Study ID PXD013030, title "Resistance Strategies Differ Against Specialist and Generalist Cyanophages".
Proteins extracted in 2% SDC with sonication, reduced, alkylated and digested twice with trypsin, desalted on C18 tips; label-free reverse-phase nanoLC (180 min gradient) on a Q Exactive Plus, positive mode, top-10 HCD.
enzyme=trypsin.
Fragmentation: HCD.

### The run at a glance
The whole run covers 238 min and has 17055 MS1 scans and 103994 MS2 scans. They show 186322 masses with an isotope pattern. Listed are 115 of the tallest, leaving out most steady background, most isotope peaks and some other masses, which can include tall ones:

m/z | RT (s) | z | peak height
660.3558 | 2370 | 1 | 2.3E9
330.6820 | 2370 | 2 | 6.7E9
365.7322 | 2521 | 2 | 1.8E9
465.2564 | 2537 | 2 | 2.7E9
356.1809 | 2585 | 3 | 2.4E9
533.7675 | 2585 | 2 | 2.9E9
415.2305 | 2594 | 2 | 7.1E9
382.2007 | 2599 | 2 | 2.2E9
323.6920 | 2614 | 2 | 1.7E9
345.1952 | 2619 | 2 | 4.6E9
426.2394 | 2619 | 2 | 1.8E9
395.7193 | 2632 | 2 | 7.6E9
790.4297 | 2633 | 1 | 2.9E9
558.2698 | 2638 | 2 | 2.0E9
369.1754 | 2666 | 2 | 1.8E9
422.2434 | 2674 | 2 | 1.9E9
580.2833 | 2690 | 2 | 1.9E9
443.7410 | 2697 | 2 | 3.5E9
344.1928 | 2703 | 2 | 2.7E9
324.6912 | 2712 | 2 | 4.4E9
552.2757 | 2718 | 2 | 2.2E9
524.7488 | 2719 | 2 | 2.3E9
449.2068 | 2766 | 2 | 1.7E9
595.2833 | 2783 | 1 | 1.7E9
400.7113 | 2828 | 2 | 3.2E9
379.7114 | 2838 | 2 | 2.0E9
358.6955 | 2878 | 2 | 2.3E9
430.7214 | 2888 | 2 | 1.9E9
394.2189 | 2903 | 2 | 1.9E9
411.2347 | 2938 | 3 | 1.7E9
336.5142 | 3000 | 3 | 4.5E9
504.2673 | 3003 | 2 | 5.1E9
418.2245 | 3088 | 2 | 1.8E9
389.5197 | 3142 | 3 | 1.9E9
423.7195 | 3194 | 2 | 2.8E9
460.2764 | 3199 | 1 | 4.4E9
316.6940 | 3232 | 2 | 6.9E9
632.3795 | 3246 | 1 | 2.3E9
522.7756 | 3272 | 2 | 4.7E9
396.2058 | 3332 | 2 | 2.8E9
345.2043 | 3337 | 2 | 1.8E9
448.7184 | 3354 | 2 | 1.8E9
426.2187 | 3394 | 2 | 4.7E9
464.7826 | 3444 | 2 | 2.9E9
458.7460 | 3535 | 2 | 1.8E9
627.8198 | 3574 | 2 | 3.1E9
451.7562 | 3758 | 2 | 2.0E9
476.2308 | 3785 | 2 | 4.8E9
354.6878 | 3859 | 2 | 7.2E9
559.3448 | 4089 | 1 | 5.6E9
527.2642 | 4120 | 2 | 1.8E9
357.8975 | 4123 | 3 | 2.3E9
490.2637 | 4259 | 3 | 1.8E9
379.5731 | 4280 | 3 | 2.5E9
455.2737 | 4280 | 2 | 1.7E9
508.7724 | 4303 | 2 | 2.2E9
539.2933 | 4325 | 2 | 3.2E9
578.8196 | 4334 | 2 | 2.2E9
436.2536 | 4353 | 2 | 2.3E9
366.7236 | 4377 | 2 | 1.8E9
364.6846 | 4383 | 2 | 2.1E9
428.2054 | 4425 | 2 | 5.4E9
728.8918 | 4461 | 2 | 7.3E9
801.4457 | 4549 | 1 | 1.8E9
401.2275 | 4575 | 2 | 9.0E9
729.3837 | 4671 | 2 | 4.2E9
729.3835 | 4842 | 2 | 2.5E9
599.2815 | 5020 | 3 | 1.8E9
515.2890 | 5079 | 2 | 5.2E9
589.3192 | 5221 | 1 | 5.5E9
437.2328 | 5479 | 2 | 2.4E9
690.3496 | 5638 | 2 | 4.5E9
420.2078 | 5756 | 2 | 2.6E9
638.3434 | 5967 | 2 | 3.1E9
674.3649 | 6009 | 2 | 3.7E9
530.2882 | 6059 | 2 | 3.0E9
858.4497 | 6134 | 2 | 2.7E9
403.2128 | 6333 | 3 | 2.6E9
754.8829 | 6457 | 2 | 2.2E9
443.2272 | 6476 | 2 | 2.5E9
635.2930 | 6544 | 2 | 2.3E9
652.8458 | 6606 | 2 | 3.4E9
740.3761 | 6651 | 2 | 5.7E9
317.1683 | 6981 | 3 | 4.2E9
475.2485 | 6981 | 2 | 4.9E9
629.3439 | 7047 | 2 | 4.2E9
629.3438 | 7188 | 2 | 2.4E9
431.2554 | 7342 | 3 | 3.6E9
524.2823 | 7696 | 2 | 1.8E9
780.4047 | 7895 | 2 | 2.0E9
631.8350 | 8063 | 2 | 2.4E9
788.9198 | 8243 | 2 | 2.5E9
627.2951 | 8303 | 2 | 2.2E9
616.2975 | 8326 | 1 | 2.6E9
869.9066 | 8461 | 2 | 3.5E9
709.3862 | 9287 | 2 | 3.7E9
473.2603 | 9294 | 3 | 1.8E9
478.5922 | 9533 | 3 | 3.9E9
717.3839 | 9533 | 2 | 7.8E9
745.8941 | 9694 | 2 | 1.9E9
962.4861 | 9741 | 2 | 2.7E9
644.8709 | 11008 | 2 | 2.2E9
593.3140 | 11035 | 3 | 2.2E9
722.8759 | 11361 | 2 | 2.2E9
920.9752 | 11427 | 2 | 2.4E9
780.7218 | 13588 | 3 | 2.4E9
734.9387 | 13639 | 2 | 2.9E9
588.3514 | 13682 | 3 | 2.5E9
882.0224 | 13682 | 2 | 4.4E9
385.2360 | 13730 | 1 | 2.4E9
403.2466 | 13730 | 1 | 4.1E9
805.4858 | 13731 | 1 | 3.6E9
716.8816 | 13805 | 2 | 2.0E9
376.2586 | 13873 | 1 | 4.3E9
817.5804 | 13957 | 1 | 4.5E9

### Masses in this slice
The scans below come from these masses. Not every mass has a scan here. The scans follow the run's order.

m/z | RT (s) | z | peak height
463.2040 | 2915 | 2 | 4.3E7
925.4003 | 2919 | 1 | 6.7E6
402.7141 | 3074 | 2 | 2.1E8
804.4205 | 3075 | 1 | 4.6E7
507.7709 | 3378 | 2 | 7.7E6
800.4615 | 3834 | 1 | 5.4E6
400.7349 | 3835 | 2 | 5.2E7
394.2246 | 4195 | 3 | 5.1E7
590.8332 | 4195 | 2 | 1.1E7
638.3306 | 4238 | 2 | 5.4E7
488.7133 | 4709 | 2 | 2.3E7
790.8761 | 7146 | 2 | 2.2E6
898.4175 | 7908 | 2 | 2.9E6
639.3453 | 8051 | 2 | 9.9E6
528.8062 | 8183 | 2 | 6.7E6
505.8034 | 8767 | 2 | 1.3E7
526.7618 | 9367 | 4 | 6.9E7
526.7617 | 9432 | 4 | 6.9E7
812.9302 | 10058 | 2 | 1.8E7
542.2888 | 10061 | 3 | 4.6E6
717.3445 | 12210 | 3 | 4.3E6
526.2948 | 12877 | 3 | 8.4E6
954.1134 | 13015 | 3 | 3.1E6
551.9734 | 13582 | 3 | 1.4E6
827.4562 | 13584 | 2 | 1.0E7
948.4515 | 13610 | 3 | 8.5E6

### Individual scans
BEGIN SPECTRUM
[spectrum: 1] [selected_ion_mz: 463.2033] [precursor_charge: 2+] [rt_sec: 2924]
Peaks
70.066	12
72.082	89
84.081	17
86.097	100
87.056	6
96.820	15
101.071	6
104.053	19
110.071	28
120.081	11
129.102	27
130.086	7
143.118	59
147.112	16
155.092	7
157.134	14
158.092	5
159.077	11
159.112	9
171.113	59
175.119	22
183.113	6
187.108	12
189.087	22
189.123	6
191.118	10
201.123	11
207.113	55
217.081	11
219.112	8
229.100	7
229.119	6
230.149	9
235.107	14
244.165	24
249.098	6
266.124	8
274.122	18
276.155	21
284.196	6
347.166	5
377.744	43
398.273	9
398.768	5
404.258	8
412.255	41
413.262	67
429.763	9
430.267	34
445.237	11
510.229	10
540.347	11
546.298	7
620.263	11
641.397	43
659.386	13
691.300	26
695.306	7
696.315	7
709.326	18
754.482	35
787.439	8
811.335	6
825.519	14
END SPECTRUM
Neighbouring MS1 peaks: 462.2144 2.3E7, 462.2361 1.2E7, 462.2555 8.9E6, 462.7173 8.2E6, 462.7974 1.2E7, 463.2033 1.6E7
Suggested sequence: SEGGTGFDR
Certainty: 0.90
Annotated peaks: 120.081 -> imm(F), 158.092 -> y1-NH3, 175.119 -> y1, 189.087 -> a2, 217.081 -> b2, 709.326 -> y7

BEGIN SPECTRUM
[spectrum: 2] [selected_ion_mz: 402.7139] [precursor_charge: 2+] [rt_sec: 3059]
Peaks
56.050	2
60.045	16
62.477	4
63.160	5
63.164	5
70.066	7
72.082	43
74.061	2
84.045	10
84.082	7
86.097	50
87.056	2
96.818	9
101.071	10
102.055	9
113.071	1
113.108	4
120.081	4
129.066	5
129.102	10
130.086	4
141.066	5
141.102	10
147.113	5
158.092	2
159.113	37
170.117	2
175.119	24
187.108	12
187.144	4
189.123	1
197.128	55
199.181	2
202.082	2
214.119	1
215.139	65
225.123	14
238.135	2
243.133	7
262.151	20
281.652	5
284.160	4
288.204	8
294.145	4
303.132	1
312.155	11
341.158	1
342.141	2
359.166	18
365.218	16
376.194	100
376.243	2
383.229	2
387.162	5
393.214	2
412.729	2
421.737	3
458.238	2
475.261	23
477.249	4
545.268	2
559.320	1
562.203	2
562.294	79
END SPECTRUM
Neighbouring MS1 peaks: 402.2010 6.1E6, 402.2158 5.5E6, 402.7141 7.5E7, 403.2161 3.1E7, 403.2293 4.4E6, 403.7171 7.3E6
Suggested sequence: ELSVNSR
Certainty: 0.99
Annotated peaks: 60.045 -> imm(S), 72.082 -> imm(V), 84.045 -> imm(E-H2O), 86.097 -> imm(L/I), 87.056 -> imm(N), 102.055 -> a1, 158.092 -> y1-NH3, 159.113 -> int. SV-CO, 175.119 -> y1, 187.108 -> int. SV, 202.082 -> int. NS, 214.119 -> int. VN, 215.139 -> a2, 225.123 -> b2-H2O, 238.135 -> y4^2, 243.133 -> b2, 262.151 -> y2, 281.652 -> y5^2, 312.155 -> b3-H2O, 359.166 -> y3-NH3, 376.194 -> y3, 458.238 -> y4-NH3, 475.261 -> y4, 545.268 -> y5-NH3, 562.294 -> y5

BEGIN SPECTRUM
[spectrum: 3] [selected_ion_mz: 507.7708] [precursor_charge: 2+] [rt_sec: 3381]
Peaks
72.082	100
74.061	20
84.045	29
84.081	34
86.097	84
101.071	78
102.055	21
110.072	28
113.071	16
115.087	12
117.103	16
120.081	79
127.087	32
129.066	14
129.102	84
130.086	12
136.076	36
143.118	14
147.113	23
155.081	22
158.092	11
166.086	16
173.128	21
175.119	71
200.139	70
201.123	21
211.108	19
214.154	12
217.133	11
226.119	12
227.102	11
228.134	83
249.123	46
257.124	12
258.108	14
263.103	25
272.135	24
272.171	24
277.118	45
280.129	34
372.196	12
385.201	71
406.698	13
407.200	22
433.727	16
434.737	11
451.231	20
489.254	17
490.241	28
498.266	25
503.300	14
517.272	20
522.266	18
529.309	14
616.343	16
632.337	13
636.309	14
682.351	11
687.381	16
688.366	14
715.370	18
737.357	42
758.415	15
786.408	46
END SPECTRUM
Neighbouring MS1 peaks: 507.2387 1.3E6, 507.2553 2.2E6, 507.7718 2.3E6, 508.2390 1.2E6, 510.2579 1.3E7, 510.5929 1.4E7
Suggested sequence: GAQAAVAEAAR
Certainty: 0.99
Annotated peaks: 72.082 -> imm(V), 84.045 -> imm(E-H2O), 101.071 -> a2, 102.055 -> imm(E), 129.066 -> b2, 158.092 -> y1-NH3, 175.119 -> y1, 257.124 -> b3, 434.737 -> y9-H2O^2, 498.266 -> b6, 517.272 -> y5, 616.343 -> y6, 687.381 -> y7, 758.415 -> y8

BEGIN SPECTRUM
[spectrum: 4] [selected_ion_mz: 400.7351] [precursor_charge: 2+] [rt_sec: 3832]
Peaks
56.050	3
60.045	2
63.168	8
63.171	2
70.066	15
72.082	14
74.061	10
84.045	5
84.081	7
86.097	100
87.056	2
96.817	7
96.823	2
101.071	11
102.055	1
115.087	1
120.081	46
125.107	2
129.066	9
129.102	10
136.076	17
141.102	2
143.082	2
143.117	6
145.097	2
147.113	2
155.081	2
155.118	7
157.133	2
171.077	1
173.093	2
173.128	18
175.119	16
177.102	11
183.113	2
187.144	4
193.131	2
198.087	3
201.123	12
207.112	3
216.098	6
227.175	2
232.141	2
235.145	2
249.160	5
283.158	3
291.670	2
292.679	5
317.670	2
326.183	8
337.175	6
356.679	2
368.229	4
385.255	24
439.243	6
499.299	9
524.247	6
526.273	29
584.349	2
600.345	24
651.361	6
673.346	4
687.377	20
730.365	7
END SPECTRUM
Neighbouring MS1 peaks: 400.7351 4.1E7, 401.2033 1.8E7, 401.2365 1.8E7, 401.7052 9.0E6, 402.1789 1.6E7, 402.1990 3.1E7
Suggested sequence: LSTNPLR
Certainty: 0.98
Annotated peaks: 60.045 -> imm(S), 70.066 -> imm(P), 74.061 -> imm(T), 86.097 -> imm(L/I), 87.056 -> imm(N), 173.128 -> a2, 175.119 -> y1, 183.113 -> b2-H2O, 198.087 -> int. TN-H2O, 201.123 -> b2, 216.098 -> int. TN, 291.670 -> y5-H2O^2, 368.229 -> y3-NH3, 385.255 -> y3, 499.299 -> y4, 600.345 -> y5, 687.377 -> y6

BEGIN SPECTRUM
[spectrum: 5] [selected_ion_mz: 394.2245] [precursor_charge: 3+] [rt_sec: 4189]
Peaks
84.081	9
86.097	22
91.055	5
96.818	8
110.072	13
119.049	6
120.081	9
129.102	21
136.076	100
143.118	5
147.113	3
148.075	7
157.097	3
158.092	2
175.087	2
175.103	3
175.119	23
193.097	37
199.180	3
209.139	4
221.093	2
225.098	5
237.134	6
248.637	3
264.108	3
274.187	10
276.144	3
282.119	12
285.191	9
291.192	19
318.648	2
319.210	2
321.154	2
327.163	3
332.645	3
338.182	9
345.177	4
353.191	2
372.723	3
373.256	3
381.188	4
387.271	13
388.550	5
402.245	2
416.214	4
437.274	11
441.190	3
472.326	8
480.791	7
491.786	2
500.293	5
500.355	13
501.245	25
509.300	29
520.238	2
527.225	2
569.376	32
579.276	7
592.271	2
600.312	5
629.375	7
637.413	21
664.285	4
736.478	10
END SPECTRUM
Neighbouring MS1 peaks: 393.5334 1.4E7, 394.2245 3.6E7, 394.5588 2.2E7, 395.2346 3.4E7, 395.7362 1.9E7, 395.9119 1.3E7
Suggested sequence: YGSHVHLIVR
Certainty: 0.99
Annotated peaks: 86.097 -> imm(L/I), 110.072 -> imm(H), 136.076 -> imm(Y), 158.092 -> y1-NH3, 175.119 -> y1, 193.097 -> a2, 209.139 -> int. HV-CO, 221.093 -> b2, 225.098 -> int. SH, 237.134 -> int. HV, 264.108 -> int. GSH-H2O, 274.187 -> y2, 282.119 -> int. GSH, 319.210 -> y5^2, 381.188 -> int. GSHV, 387.271 -> y3, 388.550 -> precursor-NH3^3, 437.274 -> y7^2, 480.791 -> y8^2, 500.293 -> y9-H2O^2, 500.355 -> y4, 509.300 -> y9^2, 637.413 -> y5, 736.478 -> y6

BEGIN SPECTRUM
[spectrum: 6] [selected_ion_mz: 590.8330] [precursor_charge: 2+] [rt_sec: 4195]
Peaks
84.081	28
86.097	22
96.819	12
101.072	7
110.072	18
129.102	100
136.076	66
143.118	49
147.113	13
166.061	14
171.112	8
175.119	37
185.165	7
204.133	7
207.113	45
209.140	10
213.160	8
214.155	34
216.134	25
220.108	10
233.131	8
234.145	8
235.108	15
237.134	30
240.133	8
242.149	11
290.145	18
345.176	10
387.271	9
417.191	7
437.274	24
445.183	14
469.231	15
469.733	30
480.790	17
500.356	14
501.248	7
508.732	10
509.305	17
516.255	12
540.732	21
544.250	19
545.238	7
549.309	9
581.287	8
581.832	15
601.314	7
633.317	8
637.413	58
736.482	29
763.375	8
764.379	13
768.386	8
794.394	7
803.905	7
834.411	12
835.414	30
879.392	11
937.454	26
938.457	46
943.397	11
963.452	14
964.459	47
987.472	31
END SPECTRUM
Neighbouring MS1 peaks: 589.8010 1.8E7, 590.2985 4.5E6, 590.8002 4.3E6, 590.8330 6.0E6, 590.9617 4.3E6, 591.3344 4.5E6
The same neutral mass as scan 5, at another charge and at about the same time. Recurring here: scan 5's y1, y3, y4, y5, y6, y7^2, y8^2 and y9^2.
Suggested sequence: YGSHVHLIVR
Certainty: 0.99
Annotated peaks: 86.097 -> imm(L/I), 110.072 -> imm(H), 136.076 -> imm(Y), 175.119 -> y1, 387.271 -> y3, 437.274 -> y7^2, 445.183 -> b4, 480.790 -> y8^2, 500.356 -> y4, 509.305 -> y9^2, 516.255 -> a5, 544.250 -> b5, 581.832 -> precursor-H2O^2, 637.413 -> y5, 736.482 -> y6, 794.394 -> b7

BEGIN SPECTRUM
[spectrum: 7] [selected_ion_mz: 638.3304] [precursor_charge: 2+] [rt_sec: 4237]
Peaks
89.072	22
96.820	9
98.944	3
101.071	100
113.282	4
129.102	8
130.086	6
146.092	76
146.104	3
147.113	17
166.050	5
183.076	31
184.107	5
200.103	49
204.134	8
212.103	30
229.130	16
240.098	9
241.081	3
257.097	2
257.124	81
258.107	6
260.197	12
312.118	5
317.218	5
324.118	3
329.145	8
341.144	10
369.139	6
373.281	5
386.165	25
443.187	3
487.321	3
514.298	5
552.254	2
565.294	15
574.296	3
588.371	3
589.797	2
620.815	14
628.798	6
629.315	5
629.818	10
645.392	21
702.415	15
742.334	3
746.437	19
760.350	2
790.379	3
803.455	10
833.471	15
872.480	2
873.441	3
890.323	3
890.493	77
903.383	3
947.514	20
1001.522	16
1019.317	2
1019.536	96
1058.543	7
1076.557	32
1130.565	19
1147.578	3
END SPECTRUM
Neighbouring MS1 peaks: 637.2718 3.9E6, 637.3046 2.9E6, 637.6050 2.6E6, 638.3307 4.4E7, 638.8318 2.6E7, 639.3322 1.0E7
Suggested sequence: [Carbamidomethyl]-AQEGSTGTNLLK
Certainty: 0.75
Alternative assignments: other (prob. 0.25)
Annotated peaks: 101.071 -> a1, 129.102 -> y1-H2O, 130.086 -> y1-NH3, 147.113 -> y1, 229.130 -> a2, 240.098 -> b2-NH3, 257.124 -> b2, 258.107 -> int. QE, 260.197 -> y2, 369.139 -> b3-NH3, 373.281 -> y3, 386.165 -> b3, 443.187 -> b4, 487.321 -> y4, 565.294 -> y11-H2O^2, 574.296 -> y11^2, 588.371 -> y5, 629.818 -> precursor-NH3^2, 645.392 -> y6, 746.437 -> y7, 833.471 -> y8, 872.480 -> y9-H2O, 890.493 -> y9, 903.383 -> b9, 1001.522 -> y10-H2O, 1019.536 -> y10, 1130.565 -> y11-NH3

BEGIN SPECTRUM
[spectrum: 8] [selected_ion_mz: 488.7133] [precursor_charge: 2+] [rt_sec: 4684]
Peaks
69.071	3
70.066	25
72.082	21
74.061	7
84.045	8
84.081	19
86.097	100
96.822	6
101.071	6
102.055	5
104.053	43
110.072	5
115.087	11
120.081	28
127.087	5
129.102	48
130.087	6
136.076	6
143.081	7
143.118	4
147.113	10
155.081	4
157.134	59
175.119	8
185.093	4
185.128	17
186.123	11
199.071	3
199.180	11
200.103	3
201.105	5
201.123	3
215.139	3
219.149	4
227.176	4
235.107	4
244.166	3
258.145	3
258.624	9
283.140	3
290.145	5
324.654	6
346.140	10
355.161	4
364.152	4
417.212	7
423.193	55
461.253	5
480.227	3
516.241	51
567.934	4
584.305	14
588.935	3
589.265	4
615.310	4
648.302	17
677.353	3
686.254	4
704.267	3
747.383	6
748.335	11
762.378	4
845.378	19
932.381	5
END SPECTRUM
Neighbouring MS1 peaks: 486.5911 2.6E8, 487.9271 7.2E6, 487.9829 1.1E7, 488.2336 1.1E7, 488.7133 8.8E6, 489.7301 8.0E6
Suggested sequence: MPGDDWQK
Certainty: 0.98
Annotated peaks: 70.066 -> imm(P), 84.045 -> imm(Q-NH3), 84.081 -> imm(K-NH3), 101.071 -> imm(Q), 104.053 -> imm(M), 129.102 -> y1-H2O, 130.087 -> y1-NH3, 147.113 -> y1, 201.105 -> a2, 258.145 -> y2-NH3, 423.193 -> y7^2, 461.253 -> y3, 748.335 -> y6, 845.378 -> y7

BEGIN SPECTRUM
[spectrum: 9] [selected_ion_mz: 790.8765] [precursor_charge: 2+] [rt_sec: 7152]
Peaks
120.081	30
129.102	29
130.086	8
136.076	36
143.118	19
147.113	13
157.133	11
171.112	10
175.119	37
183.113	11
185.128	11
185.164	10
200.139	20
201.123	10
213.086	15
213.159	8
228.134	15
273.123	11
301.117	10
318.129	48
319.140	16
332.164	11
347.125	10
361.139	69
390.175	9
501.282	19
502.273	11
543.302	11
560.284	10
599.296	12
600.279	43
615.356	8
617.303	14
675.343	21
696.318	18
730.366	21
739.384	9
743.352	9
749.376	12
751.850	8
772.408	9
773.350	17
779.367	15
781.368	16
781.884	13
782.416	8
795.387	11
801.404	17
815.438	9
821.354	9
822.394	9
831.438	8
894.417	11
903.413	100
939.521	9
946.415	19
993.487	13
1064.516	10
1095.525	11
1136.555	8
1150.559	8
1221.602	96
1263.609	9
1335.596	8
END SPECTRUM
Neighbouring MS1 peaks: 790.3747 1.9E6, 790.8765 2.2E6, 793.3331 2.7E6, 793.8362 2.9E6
Suggested sequence: [Gln->pyro-Glu]-QTC[Carbamidomethyl]HISIAVAAQPDS
Certainty: 0.85
Alternative assignments: other (prob. 0.15)
Annotated peaks: 213.086 -> b2, 318.129 -> y3, 894.417 -> b8, 993.487 -> b9, 1064.516 -> b10, 1263.609 -> b12

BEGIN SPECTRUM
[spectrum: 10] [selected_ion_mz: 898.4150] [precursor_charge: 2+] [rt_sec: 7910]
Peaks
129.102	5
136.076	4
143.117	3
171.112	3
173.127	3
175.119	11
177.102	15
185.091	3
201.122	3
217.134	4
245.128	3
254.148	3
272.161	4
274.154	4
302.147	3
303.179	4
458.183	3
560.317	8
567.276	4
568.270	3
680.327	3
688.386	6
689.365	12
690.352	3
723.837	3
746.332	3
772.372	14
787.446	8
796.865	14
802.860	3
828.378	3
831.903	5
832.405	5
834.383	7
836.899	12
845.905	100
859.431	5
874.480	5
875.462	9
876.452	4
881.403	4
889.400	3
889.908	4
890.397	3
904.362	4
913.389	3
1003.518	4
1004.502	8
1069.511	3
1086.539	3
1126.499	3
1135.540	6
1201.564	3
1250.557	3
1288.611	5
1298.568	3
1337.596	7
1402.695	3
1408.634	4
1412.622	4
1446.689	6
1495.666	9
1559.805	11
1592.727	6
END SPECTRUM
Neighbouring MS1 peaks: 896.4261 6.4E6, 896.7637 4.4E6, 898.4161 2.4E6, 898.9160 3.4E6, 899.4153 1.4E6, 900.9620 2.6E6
Suggested sequence: unidentified

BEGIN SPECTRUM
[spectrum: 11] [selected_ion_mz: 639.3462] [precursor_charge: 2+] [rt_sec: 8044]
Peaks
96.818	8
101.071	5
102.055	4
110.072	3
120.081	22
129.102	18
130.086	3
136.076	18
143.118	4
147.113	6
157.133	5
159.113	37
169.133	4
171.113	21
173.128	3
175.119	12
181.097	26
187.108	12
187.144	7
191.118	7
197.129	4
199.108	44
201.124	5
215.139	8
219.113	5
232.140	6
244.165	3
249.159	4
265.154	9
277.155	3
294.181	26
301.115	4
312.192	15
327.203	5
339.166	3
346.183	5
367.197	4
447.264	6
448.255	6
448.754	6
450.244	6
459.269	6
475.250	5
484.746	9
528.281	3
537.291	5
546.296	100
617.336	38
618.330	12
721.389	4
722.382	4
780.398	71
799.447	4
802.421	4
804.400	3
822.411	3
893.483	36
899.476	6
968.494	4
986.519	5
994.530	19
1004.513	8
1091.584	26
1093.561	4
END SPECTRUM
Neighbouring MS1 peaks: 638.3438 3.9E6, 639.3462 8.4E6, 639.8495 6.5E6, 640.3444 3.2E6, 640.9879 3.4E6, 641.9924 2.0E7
Suggested sequence: SVPTIYASLNGR
Certainty: 0.99
Annotated peaks: 136.076 -> imm(Y), 159.113 -> a2, 169.133 -> int. VP-CO, 171.113 -> int. PT-CO, 173.128 -> int. SL-CO, 175.119 -> y1, 181.097 -> int. PT-H2O, 187.108 -> b2, 187.144 -> int. TI-CO, 197.129 -> int. VP, 199.108 -> int. PT, 201.124 -> int. SL, 215.139 -> int. TI, 232.140 -> y2, 249.159 -> int. IY-CO, 277.155 -> int. IY, 294.181 -> int. PTI-H2O, 312.192 -> int. PTI, 346.183 -> y3, 367.197 -> b4-H2O, 459.269 -> y4, 537.291 -> y10-H2O^2, 546.296 -> y5, 617.336 -> y6, 780.398 -> y7, 893.483 -> y8, 994.530 -> y9, 1091.584 -> y10

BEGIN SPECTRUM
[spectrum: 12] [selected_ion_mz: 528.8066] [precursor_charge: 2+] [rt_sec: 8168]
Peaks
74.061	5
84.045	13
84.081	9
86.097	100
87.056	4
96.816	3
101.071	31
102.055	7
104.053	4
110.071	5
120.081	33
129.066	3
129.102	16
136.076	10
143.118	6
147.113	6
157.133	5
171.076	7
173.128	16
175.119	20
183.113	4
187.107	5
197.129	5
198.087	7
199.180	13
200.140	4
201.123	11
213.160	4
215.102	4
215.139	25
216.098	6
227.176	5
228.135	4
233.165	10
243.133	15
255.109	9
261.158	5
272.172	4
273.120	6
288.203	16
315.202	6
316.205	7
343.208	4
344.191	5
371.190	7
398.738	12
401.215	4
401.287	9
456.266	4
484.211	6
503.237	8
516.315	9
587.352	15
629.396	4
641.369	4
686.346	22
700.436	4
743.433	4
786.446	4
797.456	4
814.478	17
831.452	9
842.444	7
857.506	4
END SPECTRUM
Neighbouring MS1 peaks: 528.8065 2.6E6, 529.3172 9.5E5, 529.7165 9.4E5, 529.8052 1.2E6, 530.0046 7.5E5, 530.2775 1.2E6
Suggested sequence: LEQVADLIR
Certainty: 0.99
Annotated peaks: 84.045 -> imm(E-H2O), 86.097 -> imm(L/I), 101.071 -> imm(Q), 102.055 -> imm(E), 175.119 -> y1, 215.139 -> a2, 243.133 -> b2, 288.203 -> y2, 371.190 -> b3, 398.738 -> y7-H2O^2, 401.287 -> y3, 516.315 -> y4, 587.352 -> y5, 797.456 -> y7-NH3, 814.478 -> y7

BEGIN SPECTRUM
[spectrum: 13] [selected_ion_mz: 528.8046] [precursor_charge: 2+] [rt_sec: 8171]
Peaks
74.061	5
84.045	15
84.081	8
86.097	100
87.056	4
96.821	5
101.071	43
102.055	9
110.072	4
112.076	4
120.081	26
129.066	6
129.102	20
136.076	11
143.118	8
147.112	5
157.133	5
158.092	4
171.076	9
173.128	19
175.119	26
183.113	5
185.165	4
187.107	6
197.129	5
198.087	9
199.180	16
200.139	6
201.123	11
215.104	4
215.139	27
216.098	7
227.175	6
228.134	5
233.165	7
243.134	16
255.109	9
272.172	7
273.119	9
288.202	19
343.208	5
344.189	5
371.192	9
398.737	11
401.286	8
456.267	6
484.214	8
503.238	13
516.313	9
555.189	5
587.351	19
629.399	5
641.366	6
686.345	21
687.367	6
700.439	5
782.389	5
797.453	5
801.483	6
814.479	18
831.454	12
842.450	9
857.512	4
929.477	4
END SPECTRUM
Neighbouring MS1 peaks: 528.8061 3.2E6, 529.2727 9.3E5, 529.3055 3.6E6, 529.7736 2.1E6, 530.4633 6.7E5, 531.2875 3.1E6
Same precursor as scan 12 and at about the same time. Shared peaks include that scan's b2, b3, y1, y2, y3, y4, y5 and y7.
Suggested sequence: LEQVADLIR
Certainty: 0.99
Annotated peaks: 84.045 -> imm(E-H2O), 86.097 -> imm(L/I), 101.071 -> imm(Q), 102.055 -> imm(E), 158.092 -> y1-NH3, 175.119 -> y1, 215.139 -> a2, 243.134 -> b2, 288.202 -> y2, 371.192 -> b3, 398.737 -> y7-H2O^2, 401.286 -> y3, 516.313 -> y4, 587.351 -> y5, 797.453 -> y7-NH3, 814.479 -> y7

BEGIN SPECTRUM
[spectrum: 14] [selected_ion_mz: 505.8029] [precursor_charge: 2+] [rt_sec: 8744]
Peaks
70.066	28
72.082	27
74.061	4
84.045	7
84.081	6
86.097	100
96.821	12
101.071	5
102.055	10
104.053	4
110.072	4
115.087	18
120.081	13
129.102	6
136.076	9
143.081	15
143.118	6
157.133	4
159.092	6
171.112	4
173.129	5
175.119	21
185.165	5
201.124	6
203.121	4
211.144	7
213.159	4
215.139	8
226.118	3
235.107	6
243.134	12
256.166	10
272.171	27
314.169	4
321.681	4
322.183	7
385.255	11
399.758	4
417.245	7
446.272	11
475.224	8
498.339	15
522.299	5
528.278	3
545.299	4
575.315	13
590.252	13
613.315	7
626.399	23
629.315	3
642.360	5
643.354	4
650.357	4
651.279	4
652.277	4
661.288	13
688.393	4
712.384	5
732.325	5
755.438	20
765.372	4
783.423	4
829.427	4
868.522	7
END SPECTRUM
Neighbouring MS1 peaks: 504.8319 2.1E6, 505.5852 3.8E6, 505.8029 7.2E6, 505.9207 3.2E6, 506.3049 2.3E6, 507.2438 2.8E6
Suggested sequence: AALEQLLPR
Certainty: 0.99
Annotated peaks: 70.066 -> imm(P), 84.045 -> imm(E-H2O), 86.097 -> imm(L/I), 101.071 -> imm(Q), 102.055 -> imm(E), 115.087 -> a2, 143.081 -> b2, 175.119 -> y1, 211.144 -> int. LP, 215.139 -> int. LE-CO, 243.134 -> int. LE, 256.166 -> b3, 272.171 -> y2, 314.169 -> int. ALE, 385.255 -> y3, 498.339 -> y4, 626.399 -> y5, 755.438 -> y6, 868.522 -> y7
Probably co-isolated: KLEEELSLESIAR [z=3] - 446.272 -> y4, 575.315 -> y5, 629.315 -> b5, 688.393 -> y6, 829.427 -> b7

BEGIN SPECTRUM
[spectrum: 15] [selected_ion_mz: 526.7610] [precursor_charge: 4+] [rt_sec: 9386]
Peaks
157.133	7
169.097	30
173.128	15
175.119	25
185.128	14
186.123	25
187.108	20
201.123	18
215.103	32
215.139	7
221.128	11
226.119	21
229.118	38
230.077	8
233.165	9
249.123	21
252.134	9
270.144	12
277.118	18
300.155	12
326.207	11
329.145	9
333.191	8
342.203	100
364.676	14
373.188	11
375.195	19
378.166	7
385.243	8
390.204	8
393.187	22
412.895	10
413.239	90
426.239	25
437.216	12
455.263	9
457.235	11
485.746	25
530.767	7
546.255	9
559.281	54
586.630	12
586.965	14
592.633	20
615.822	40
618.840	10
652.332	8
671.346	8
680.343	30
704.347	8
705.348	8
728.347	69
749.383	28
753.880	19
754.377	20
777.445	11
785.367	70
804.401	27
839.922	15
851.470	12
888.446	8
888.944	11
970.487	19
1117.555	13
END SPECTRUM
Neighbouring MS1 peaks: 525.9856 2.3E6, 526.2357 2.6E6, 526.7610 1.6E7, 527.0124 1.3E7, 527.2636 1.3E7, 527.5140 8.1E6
Suggested sequence: VDNPATFELFGKPGH[Carbamidomethyl]FDR
Certainty: 0.40
Alternative assignments: VDNPATFELFGK[Carbamidomethyl]PGHFDR (prob. 0.30); other (prob. 0.30)
The fragments leave the site open.
Annotated peaks, assuming the first: 175.119 -> y1, 187.108 -> a2, 215.103 -> b2, 252.134 -> int. PAT-H2O, 270.144 -> int. PAT, 329.145 -> b3, 333.191 -> int. FGK, 373.188 -> y9^3, 378.166 -> int. TFE, 390.204 -> int. FEL, 393.187 -> y6^2, 437.216 -> y3, 457.235 -> y7^2, 485.746 -> y8^2, 546.255 -> int. PATFE, 559.281 -> y9^2, 592.633 -> y15^3, 615.822 -> y10^2, 680.343 -> y11^2, 753.880 -> y12^2, 754.377 -> y12^2+i, 785.367 -> y6, 804.401 -> y13^2, 839.922 -> y14^2, 888.446 -> y15^2, 888.944 -> y15^2+i, 970.487 -> y8, 1117.555 -> y9

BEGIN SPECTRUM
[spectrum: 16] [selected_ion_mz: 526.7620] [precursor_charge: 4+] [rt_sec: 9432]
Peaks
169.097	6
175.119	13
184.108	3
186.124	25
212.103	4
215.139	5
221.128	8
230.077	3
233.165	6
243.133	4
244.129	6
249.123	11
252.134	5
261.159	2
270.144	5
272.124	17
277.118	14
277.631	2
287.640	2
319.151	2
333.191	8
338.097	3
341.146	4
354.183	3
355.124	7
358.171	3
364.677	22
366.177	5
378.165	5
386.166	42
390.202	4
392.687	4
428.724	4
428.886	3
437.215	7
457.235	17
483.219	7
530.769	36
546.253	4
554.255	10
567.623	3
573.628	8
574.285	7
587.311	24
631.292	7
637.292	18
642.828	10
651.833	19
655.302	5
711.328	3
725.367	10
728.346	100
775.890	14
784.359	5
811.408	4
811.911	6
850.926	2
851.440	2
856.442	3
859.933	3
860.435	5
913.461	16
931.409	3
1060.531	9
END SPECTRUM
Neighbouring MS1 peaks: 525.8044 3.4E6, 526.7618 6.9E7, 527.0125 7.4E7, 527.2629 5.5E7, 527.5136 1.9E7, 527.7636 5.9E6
Suggested sequence: [Carbamidomethyl]-VDNPATFELFGKPGHFDR
Certainty: 0.70
Alternative assignments: other (prob. 0.30)
Annotated peaks: 169.097 -> int. PA, 175.119 -> y1, 184.108 -> int. NP-CO, 186.124 -> int. GK, 212.103 -> int. NP, 215.139 -> int. EL-CO, 221.128 -> int. TF-CO, 230.077 -> int. DN, 233.165 -> int. LF-CO, 243.133 -> int. EL, 244.129 -> a2, 249.123 -> int. TF, 252.134 -> int. PAT-H2O, 261.159 -> int. LF, 270.144 -> int. PAT, 272.124 -> b2, 277.118 -> int. FE, 287.640 -> y4^2, 333.191 -> int. FGK, 354.183 -> y9^3, 358.171 -> a3, 364.677 -> y6^2, 378.165 -> int. TFE, 386.166 -> b3, 390.202 -> int. FEL, 428.724 -> y7^2, 437.215 -> y3, 457.235 -> y8^2, 483.219 -> b4, 530.769 -> y9^2, 546.253 -> int. PATFE, 554.255 -> b5, 573.628 -> y15^3, 587.311 -> y10^2, 631.292 -> y5, 637.292 -> b6-H2O, 642.828 -> y11-H2O^2, 651.833 -> y11^2, 655.302 -> b6, 725.367 -> y12^2, 728.346 -> y6, 775.890 -> y13^2, 784.359 -> b7-H2O, 811.408 -> y14^2, 811.911 -> y14^2+i, 850.926 -> y15-H2O^2, 856.442 -> y7, 859.933 -> y15^2, 860.435 -> y15^2+i, 913.461 -> y8, 931.409 -> b8, 1060.531 -> y9

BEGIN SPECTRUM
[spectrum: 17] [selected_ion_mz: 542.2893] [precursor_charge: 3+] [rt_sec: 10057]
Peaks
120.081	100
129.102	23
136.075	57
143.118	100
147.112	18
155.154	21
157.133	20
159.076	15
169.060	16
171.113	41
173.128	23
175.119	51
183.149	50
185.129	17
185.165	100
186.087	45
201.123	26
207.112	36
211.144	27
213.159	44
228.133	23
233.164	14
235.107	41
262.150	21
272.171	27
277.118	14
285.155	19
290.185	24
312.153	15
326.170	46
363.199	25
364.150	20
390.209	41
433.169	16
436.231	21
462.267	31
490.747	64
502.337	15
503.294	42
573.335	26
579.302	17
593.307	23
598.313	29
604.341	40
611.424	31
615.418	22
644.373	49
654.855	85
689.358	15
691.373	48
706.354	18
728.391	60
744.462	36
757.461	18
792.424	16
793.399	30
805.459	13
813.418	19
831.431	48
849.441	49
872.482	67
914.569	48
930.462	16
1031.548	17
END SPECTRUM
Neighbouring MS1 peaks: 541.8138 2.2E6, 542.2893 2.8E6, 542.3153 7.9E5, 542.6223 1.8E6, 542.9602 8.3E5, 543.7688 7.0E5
Suggested sequence: VLSFESIGTSTLQSR
Certainty: 0.99
Annotated peaks: 120.081 -> imm(F), 175.119 -> y1, 185.165 -> a2, 213.159 -> b2, 262.150 -> y2, 364.150 -> int. SFE, 390.209 -> y3, 503.294 -> y4, 604.341 -> y5, 691.373 -> y6, 792.424 -> y7, 831.431 -> y8-H2O, 849.441 -> y8, 1031.548 -> y10-H2O
Probably co-isolated: GQVVFLAADQMVTSR [z=3] - 186.087 -> b2, 285.155 -> b3, 363.199 -> y3, 462.267 -> y4, 593.307 -> y5, 644.373 -> b6

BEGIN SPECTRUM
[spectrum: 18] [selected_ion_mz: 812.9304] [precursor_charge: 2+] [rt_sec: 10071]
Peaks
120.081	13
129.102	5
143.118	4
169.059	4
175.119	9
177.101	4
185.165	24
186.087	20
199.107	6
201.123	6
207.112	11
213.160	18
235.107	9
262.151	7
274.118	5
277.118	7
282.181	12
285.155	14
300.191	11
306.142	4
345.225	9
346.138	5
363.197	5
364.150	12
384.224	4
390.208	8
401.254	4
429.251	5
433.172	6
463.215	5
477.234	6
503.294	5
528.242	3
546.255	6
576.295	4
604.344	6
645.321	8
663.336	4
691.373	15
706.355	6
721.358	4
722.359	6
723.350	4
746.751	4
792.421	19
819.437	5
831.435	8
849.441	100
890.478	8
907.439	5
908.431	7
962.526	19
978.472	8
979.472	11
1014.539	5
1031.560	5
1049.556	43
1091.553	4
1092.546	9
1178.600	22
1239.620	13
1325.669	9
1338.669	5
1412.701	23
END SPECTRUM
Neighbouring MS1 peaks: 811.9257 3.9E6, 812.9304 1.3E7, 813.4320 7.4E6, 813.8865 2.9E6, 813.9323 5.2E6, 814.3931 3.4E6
The same neutral mass as scan 17, in a different charge state and at about the same time. The peaks in common include scan 17's y1, y2, y3, y4, y5, y6, y7 and y8.
Suggested sequence: VLSFESIGTSTLQSR
Certainty: 0.99
Annotated peaks: 120.081 -> imm(F), 175.119 -> y1, 185.165 -> a2, 201.123 -> int. LS, 207.112 -> int. SF-CO, 213.160 -> b2, 235.107 -> int. SF, 262.151 -> y2, 277.118 -> int. FE, 282.181 -> b3-H2O, 300.191 -> b3, 346.138 -> int. SFE-H2O, 364.150 -> int. SFE, 390.208 -> y3, 429.251 -> b4-H2O, 477.234 -> int. LSFE, 503.294 -> y4, 604.344 -> y5, 645.321 -> b6-H2O, 663.336 -> b6, 691.373 -> y6, 792.421 -> y7, 831.435 -> y8-H2O, 849.441 -> y8, 962.526 -> y9, 1049.556 -> y10, 1178.600 -> y11, 1325.669 -> y12, 1412.701 -> y13

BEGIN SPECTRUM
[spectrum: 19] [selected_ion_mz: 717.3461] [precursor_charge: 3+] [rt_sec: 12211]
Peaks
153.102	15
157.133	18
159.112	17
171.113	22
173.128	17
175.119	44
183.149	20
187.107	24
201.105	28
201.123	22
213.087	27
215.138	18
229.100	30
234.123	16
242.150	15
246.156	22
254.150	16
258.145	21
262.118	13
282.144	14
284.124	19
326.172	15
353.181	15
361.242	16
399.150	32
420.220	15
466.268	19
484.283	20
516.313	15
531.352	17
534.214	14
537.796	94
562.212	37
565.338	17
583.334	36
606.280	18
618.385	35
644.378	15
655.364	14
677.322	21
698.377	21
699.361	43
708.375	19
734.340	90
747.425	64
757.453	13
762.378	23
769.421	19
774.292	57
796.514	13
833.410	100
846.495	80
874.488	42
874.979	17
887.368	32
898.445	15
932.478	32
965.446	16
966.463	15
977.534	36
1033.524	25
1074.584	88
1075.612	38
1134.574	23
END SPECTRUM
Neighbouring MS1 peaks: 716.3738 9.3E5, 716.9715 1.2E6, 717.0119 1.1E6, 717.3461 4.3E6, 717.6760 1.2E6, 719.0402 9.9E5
Suggested sequence: GMPADDYPDLPMVESGLTLK at M+1
Certainty: 0.90
Annotated peaks: 258.145 -> int. SGL, 284.124 -> int. PAD, 326.172 -> int. PDL, 361.242 -> y3, 399.150 -> int. PADD, 531.352 -> y5, 537.796 -> y10^2, 562.212 -> int. PADDY, 618.385 -> y6, 747.425 -> y7, 846.495 -> y8, 977.534 -> y9, 1074.584 -> y10

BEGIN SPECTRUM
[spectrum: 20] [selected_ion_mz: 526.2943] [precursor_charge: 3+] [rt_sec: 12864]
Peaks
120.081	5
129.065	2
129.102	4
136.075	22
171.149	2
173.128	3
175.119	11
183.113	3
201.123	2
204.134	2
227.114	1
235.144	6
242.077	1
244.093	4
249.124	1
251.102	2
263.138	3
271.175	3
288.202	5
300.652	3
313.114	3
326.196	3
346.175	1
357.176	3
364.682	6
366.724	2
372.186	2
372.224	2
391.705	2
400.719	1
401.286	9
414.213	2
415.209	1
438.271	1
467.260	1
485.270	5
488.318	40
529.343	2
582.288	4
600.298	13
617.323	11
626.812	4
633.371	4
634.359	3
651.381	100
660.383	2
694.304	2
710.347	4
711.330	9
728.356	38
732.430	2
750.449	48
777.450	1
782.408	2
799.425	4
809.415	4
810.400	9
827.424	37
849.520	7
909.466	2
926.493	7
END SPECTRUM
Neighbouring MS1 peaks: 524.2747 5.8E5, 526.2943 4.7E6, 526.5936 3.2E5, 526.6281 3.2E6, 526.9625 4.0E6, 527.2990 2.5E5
Suggested sequence: KNELDQVVYSLLR
Certainty: 0.99
Annotated peaks: 136.075 -> imm(Y), 173.128 -> int. SL-CO, 175.119 -> y1, 183.113 -> int. SL-H2O, 201.123 -> int. SL, 235.144 -> int. VY-CO, 244.093 -> int. NE, 251.102 -> int. YS, 263.138 -> int. VY, 271.175 -> y2-NH3, 288.202 -> y2, 300.652 -> b5^2, 326.196 -> y5^2, 357.176 -> int. NEL, 364.682 -> b6^2, 366.724 -> y6-H2O^2, 372.186 -> b3, 401.286 -> y3, 414.213 -> b7^2, 467.260 -> b4-H2O, 485.270 -> b4, 488.318 -> y4, 582.288 -> b5-H2O, 600.298 -> b5, 633.371 -> y5-H2O, 634.359 -> y5-NH3, 651.381 -> y5, 710.347 -> b6-H2O, 711.330 -> b6-NH3, 728.356 -> b6, 750.449 -> y6, 799.425 -> a7, 809.415 -> b7-H2O, 810.400 -> b7-NH3, 827.424 -> b7, 849.520 -> y7, 909.466 -> b8-NH3, 926.493 -> b8

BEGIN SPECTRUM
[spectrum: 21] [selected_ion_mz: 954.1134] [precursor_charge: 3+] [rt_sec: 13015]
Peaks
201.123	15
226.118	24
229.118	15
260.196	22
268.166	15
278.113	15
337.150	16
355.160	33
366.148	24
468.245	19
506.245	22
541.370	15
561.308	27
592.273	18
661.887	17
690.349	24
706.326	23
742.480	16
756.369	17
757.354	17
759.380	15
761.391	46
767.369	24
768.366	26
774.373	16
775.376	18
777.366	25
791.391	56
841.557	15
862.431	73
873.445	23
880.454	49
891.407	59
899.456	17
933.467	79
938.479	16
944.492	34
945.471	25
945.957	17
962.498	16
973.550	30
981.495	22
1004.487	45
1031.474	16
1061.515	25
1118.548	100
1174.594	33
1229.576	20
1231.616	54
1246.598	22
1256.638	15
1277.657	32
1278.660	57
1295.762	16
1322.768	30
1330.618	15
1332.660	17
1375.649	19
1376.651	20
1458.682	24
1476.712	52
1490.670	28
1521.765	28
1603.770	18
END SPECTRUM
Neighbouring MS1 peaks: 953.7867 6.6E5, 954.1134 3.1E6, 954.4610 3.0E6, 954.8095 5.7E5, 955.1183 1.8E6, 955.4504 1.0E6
Suggested sequence: SVYNQSLVAFM[Oxidation]LDEQGQAATEDWIK at M+1
Certainty: 0.65
Alternative assignments: other (prob. 0.35)
Annotated peaks: 260.196 -> y2, 366.148 -> int. AFM[Oxidation], 561.308 -> y4, 592.273 -> b5, 690.349 -> y5, 774.373 -> b7-H2O, 775.376 -> b7-NH3, 791.391 -> y6, 862.431 -> y7, 873.445 -> b8-H2O, 933.467 -> y8, 944.492 -> b9-H2O, 945.471 -> b9-NH3, 962.498 -> b9, 1061.515 -> y9, 1118.548 -> y10, 1229.576 -> y11-NH3, 1246.598 -> y11, 1375.649 -> y12, 1376.651 -> y12+i, 1490.670 -> y13, 1603.770 -> y14

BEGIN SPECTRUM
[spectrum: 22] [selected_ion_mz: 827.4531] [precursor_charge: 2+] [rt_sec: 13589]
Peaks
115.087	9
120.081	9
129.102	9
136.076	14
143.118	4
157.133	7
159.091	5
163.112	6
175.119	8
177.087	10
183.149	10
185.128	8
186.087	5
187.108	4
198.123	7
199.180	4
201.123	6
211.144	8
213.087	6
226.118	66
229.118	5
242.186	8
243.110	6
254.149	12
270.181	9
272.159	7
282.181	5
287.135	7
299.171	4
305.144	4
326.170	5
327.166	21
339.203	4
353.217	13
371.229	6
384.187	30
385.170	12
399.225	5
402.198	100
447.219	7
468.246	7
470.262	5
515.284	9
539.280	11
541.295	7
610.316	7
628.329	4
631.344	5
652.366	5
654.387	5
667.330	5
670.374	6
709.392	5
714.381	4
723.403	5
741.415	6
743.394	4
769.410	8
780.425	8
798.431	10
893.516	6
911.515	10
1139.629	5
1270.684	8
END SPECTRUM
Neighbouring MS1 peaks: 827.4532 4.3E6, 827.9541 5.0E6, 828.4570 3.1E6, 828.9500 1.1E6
Suggested sequence: ALSVLDAAGLIDLPQTG
Certainty: 0.99
Annotated peaks: 157.133 -> a2, 177.087 -> y2, 183.149 -> int. LP-CO, 185.128 -> b2, 187.108 -> int. SV, 198.123 -> int. PQ-CO, 201.123 -> int. LS, 211.144 -> int. LP, 226.118 -> int. PQ, 229.118 -> int. LD, 254.149 -> b3-H2O, 272.159 -> b3, 287.135 -> y3-H2O, 305.144 -> y3, 326.170 -> int. DLP, 327.166 -> int. PQT, 339.203 -> int. LPQ, 353.217 -> b4-H2O, 371.229 -> b4, 384.187 -> y4-H2O, 385.170 -> y4-NH3, 399.225 -> int. VLDA, 402.198 -> y4, 515.284 -> y5, 652.366 -> b7-H2O, 670.374 -> b7, 723.403 -> b8-H2O, 741.415 -> b8, 743.394 -> y7, 780.425 -> b9-H2O, 798.431 -> b9, 893.516 -> b10-H2O, 911.515 -> b10, 1139.629 -> b12

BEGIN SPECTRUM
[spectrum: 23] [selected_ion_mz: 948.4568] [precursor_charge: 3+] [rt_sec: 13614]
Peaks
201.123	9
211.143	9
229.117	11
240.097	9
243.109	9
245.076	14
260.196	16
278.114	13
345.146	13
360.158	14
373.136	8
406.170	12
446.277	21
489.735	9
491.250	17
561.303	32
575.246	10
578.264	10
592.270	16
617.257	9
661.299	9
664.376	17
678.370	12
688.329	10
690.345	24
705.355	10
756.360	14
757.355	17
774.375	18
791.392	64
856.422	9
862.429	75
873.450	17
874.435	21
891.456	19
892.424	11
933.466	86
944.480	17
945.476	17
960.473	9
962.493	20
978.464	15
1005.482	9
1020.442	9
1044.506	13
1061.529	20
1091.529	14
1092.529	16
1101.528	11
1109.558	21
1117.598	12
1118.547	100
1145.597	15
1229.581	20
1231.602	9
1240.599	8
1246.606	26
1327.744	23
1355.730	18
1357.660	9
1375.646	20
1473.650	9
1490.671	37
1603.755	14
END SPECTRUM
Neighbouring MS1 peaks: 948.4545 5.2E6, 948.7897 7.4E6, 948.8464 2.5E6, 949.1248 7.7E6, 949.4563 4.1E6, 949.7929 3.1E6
Suggested sequence: SVYNQSLVAFMLDEQGQAATEDWIK
Certainty: 0.99
Annotated peaks: 201.123 -> int. SL, 229.117 -> int. LD, 243.109 -> int. NQ, 245.076 -> int. DE, 260.196 -> y2, 278.114 -> int. YN, 360.158 -> int. MLD, 373.136 -> int. DEQ, 406.170 -> int. YNQ, 446.277 -> y3, 561.303 -> y4, 575.246 -> b5-NH3, 592.270 -> b5, 661.299 -> b6-H2O, 688.329 -> y12^2, 690.345 -> y5, 774.375 -> b7-H2O, 791.392 -> y6, 862.429 -> y7, 873.450 -> b8-H2O, 874.435 -> b8-NH3, 891.456 -> b8, 933.466 -> y8, 944.480 -> b9-H2O, 945.476 -> b9-H2O+i, 962.493 -> b9, 1044.506 -> y9-NH3, 1061.529 -> y9, 1092.529 -> b10-NH3, 1101.528 -> y10-NH3, 1109.558 -> b10, 1118.547 -> y10, 1229.581 -> y11-NH3, 1240.599 -> b11, 1246.606 -> y11, 1375.646 -> y12, 1473.650 -> y13-NH3, 1490.671 -> y13, 1603.755 -> y14

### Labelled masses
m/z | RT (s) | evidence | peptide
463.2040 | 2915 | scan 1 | SEGGTGFDR
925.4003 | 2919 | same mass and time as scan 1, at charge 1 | SEGGTGFDR
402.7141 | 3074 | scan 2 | ELSVNSR
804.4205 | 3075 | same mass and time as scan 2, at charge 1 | ELSVNSR
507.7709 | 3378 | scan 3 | GAQAAVAEAAR
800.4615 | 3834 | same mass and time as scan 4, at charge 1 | LSTNPLR
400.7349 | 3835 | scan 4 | LSTNPLR
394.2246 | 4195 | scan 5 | YGSHVHLIVR
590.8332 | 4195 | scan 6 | YGSHVHLIVR
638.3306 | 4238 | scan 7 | [Carbamidomethyl]-AQEGSTGTNLLK (uncertain)
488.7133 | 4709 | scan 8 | MPGDDWQK
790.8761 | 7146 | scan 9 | [Gln->pyro-Glu]-QTC[Carbamidomethyl]HISIAVAAQPDS
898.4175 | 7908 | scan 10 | unlabelled
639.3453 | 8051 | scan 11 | SVPTIYASLNGR
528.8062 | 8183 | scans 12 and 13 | LEQVADLIR
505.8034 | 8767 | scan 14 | AALEQLLPR
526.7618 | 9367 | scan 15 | VDNPATFELFGKPGH[Carbamidomethyl]FDR (only a guess)
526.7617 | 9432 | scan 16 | [Carbamidomethyl]-VDNPATFELFGKPGHFDR (uncertain)
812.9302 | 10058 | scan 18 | VLSFESIGTSTLQSR
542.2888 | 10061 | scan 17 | VLSFESIGTSTLQSR
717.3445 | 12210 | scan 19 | GMPADDYPDLPMVESGLTLK at M+1
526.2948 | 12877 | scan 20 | KNELDQVVYSLLR
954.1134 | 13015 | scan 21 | SVYNQSLVAFM[Oxidation]LDEQGQAATEDWIK at M+1 (uncertain)
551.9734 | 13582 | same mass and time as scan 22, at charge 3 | ALSVLDAAGLIDLPQTG
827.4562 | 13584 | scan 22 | ALSVLDAAGLIDLPQTG
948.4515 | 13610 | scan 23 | SVYNQSLVAFMLDEQGQAATEDWIK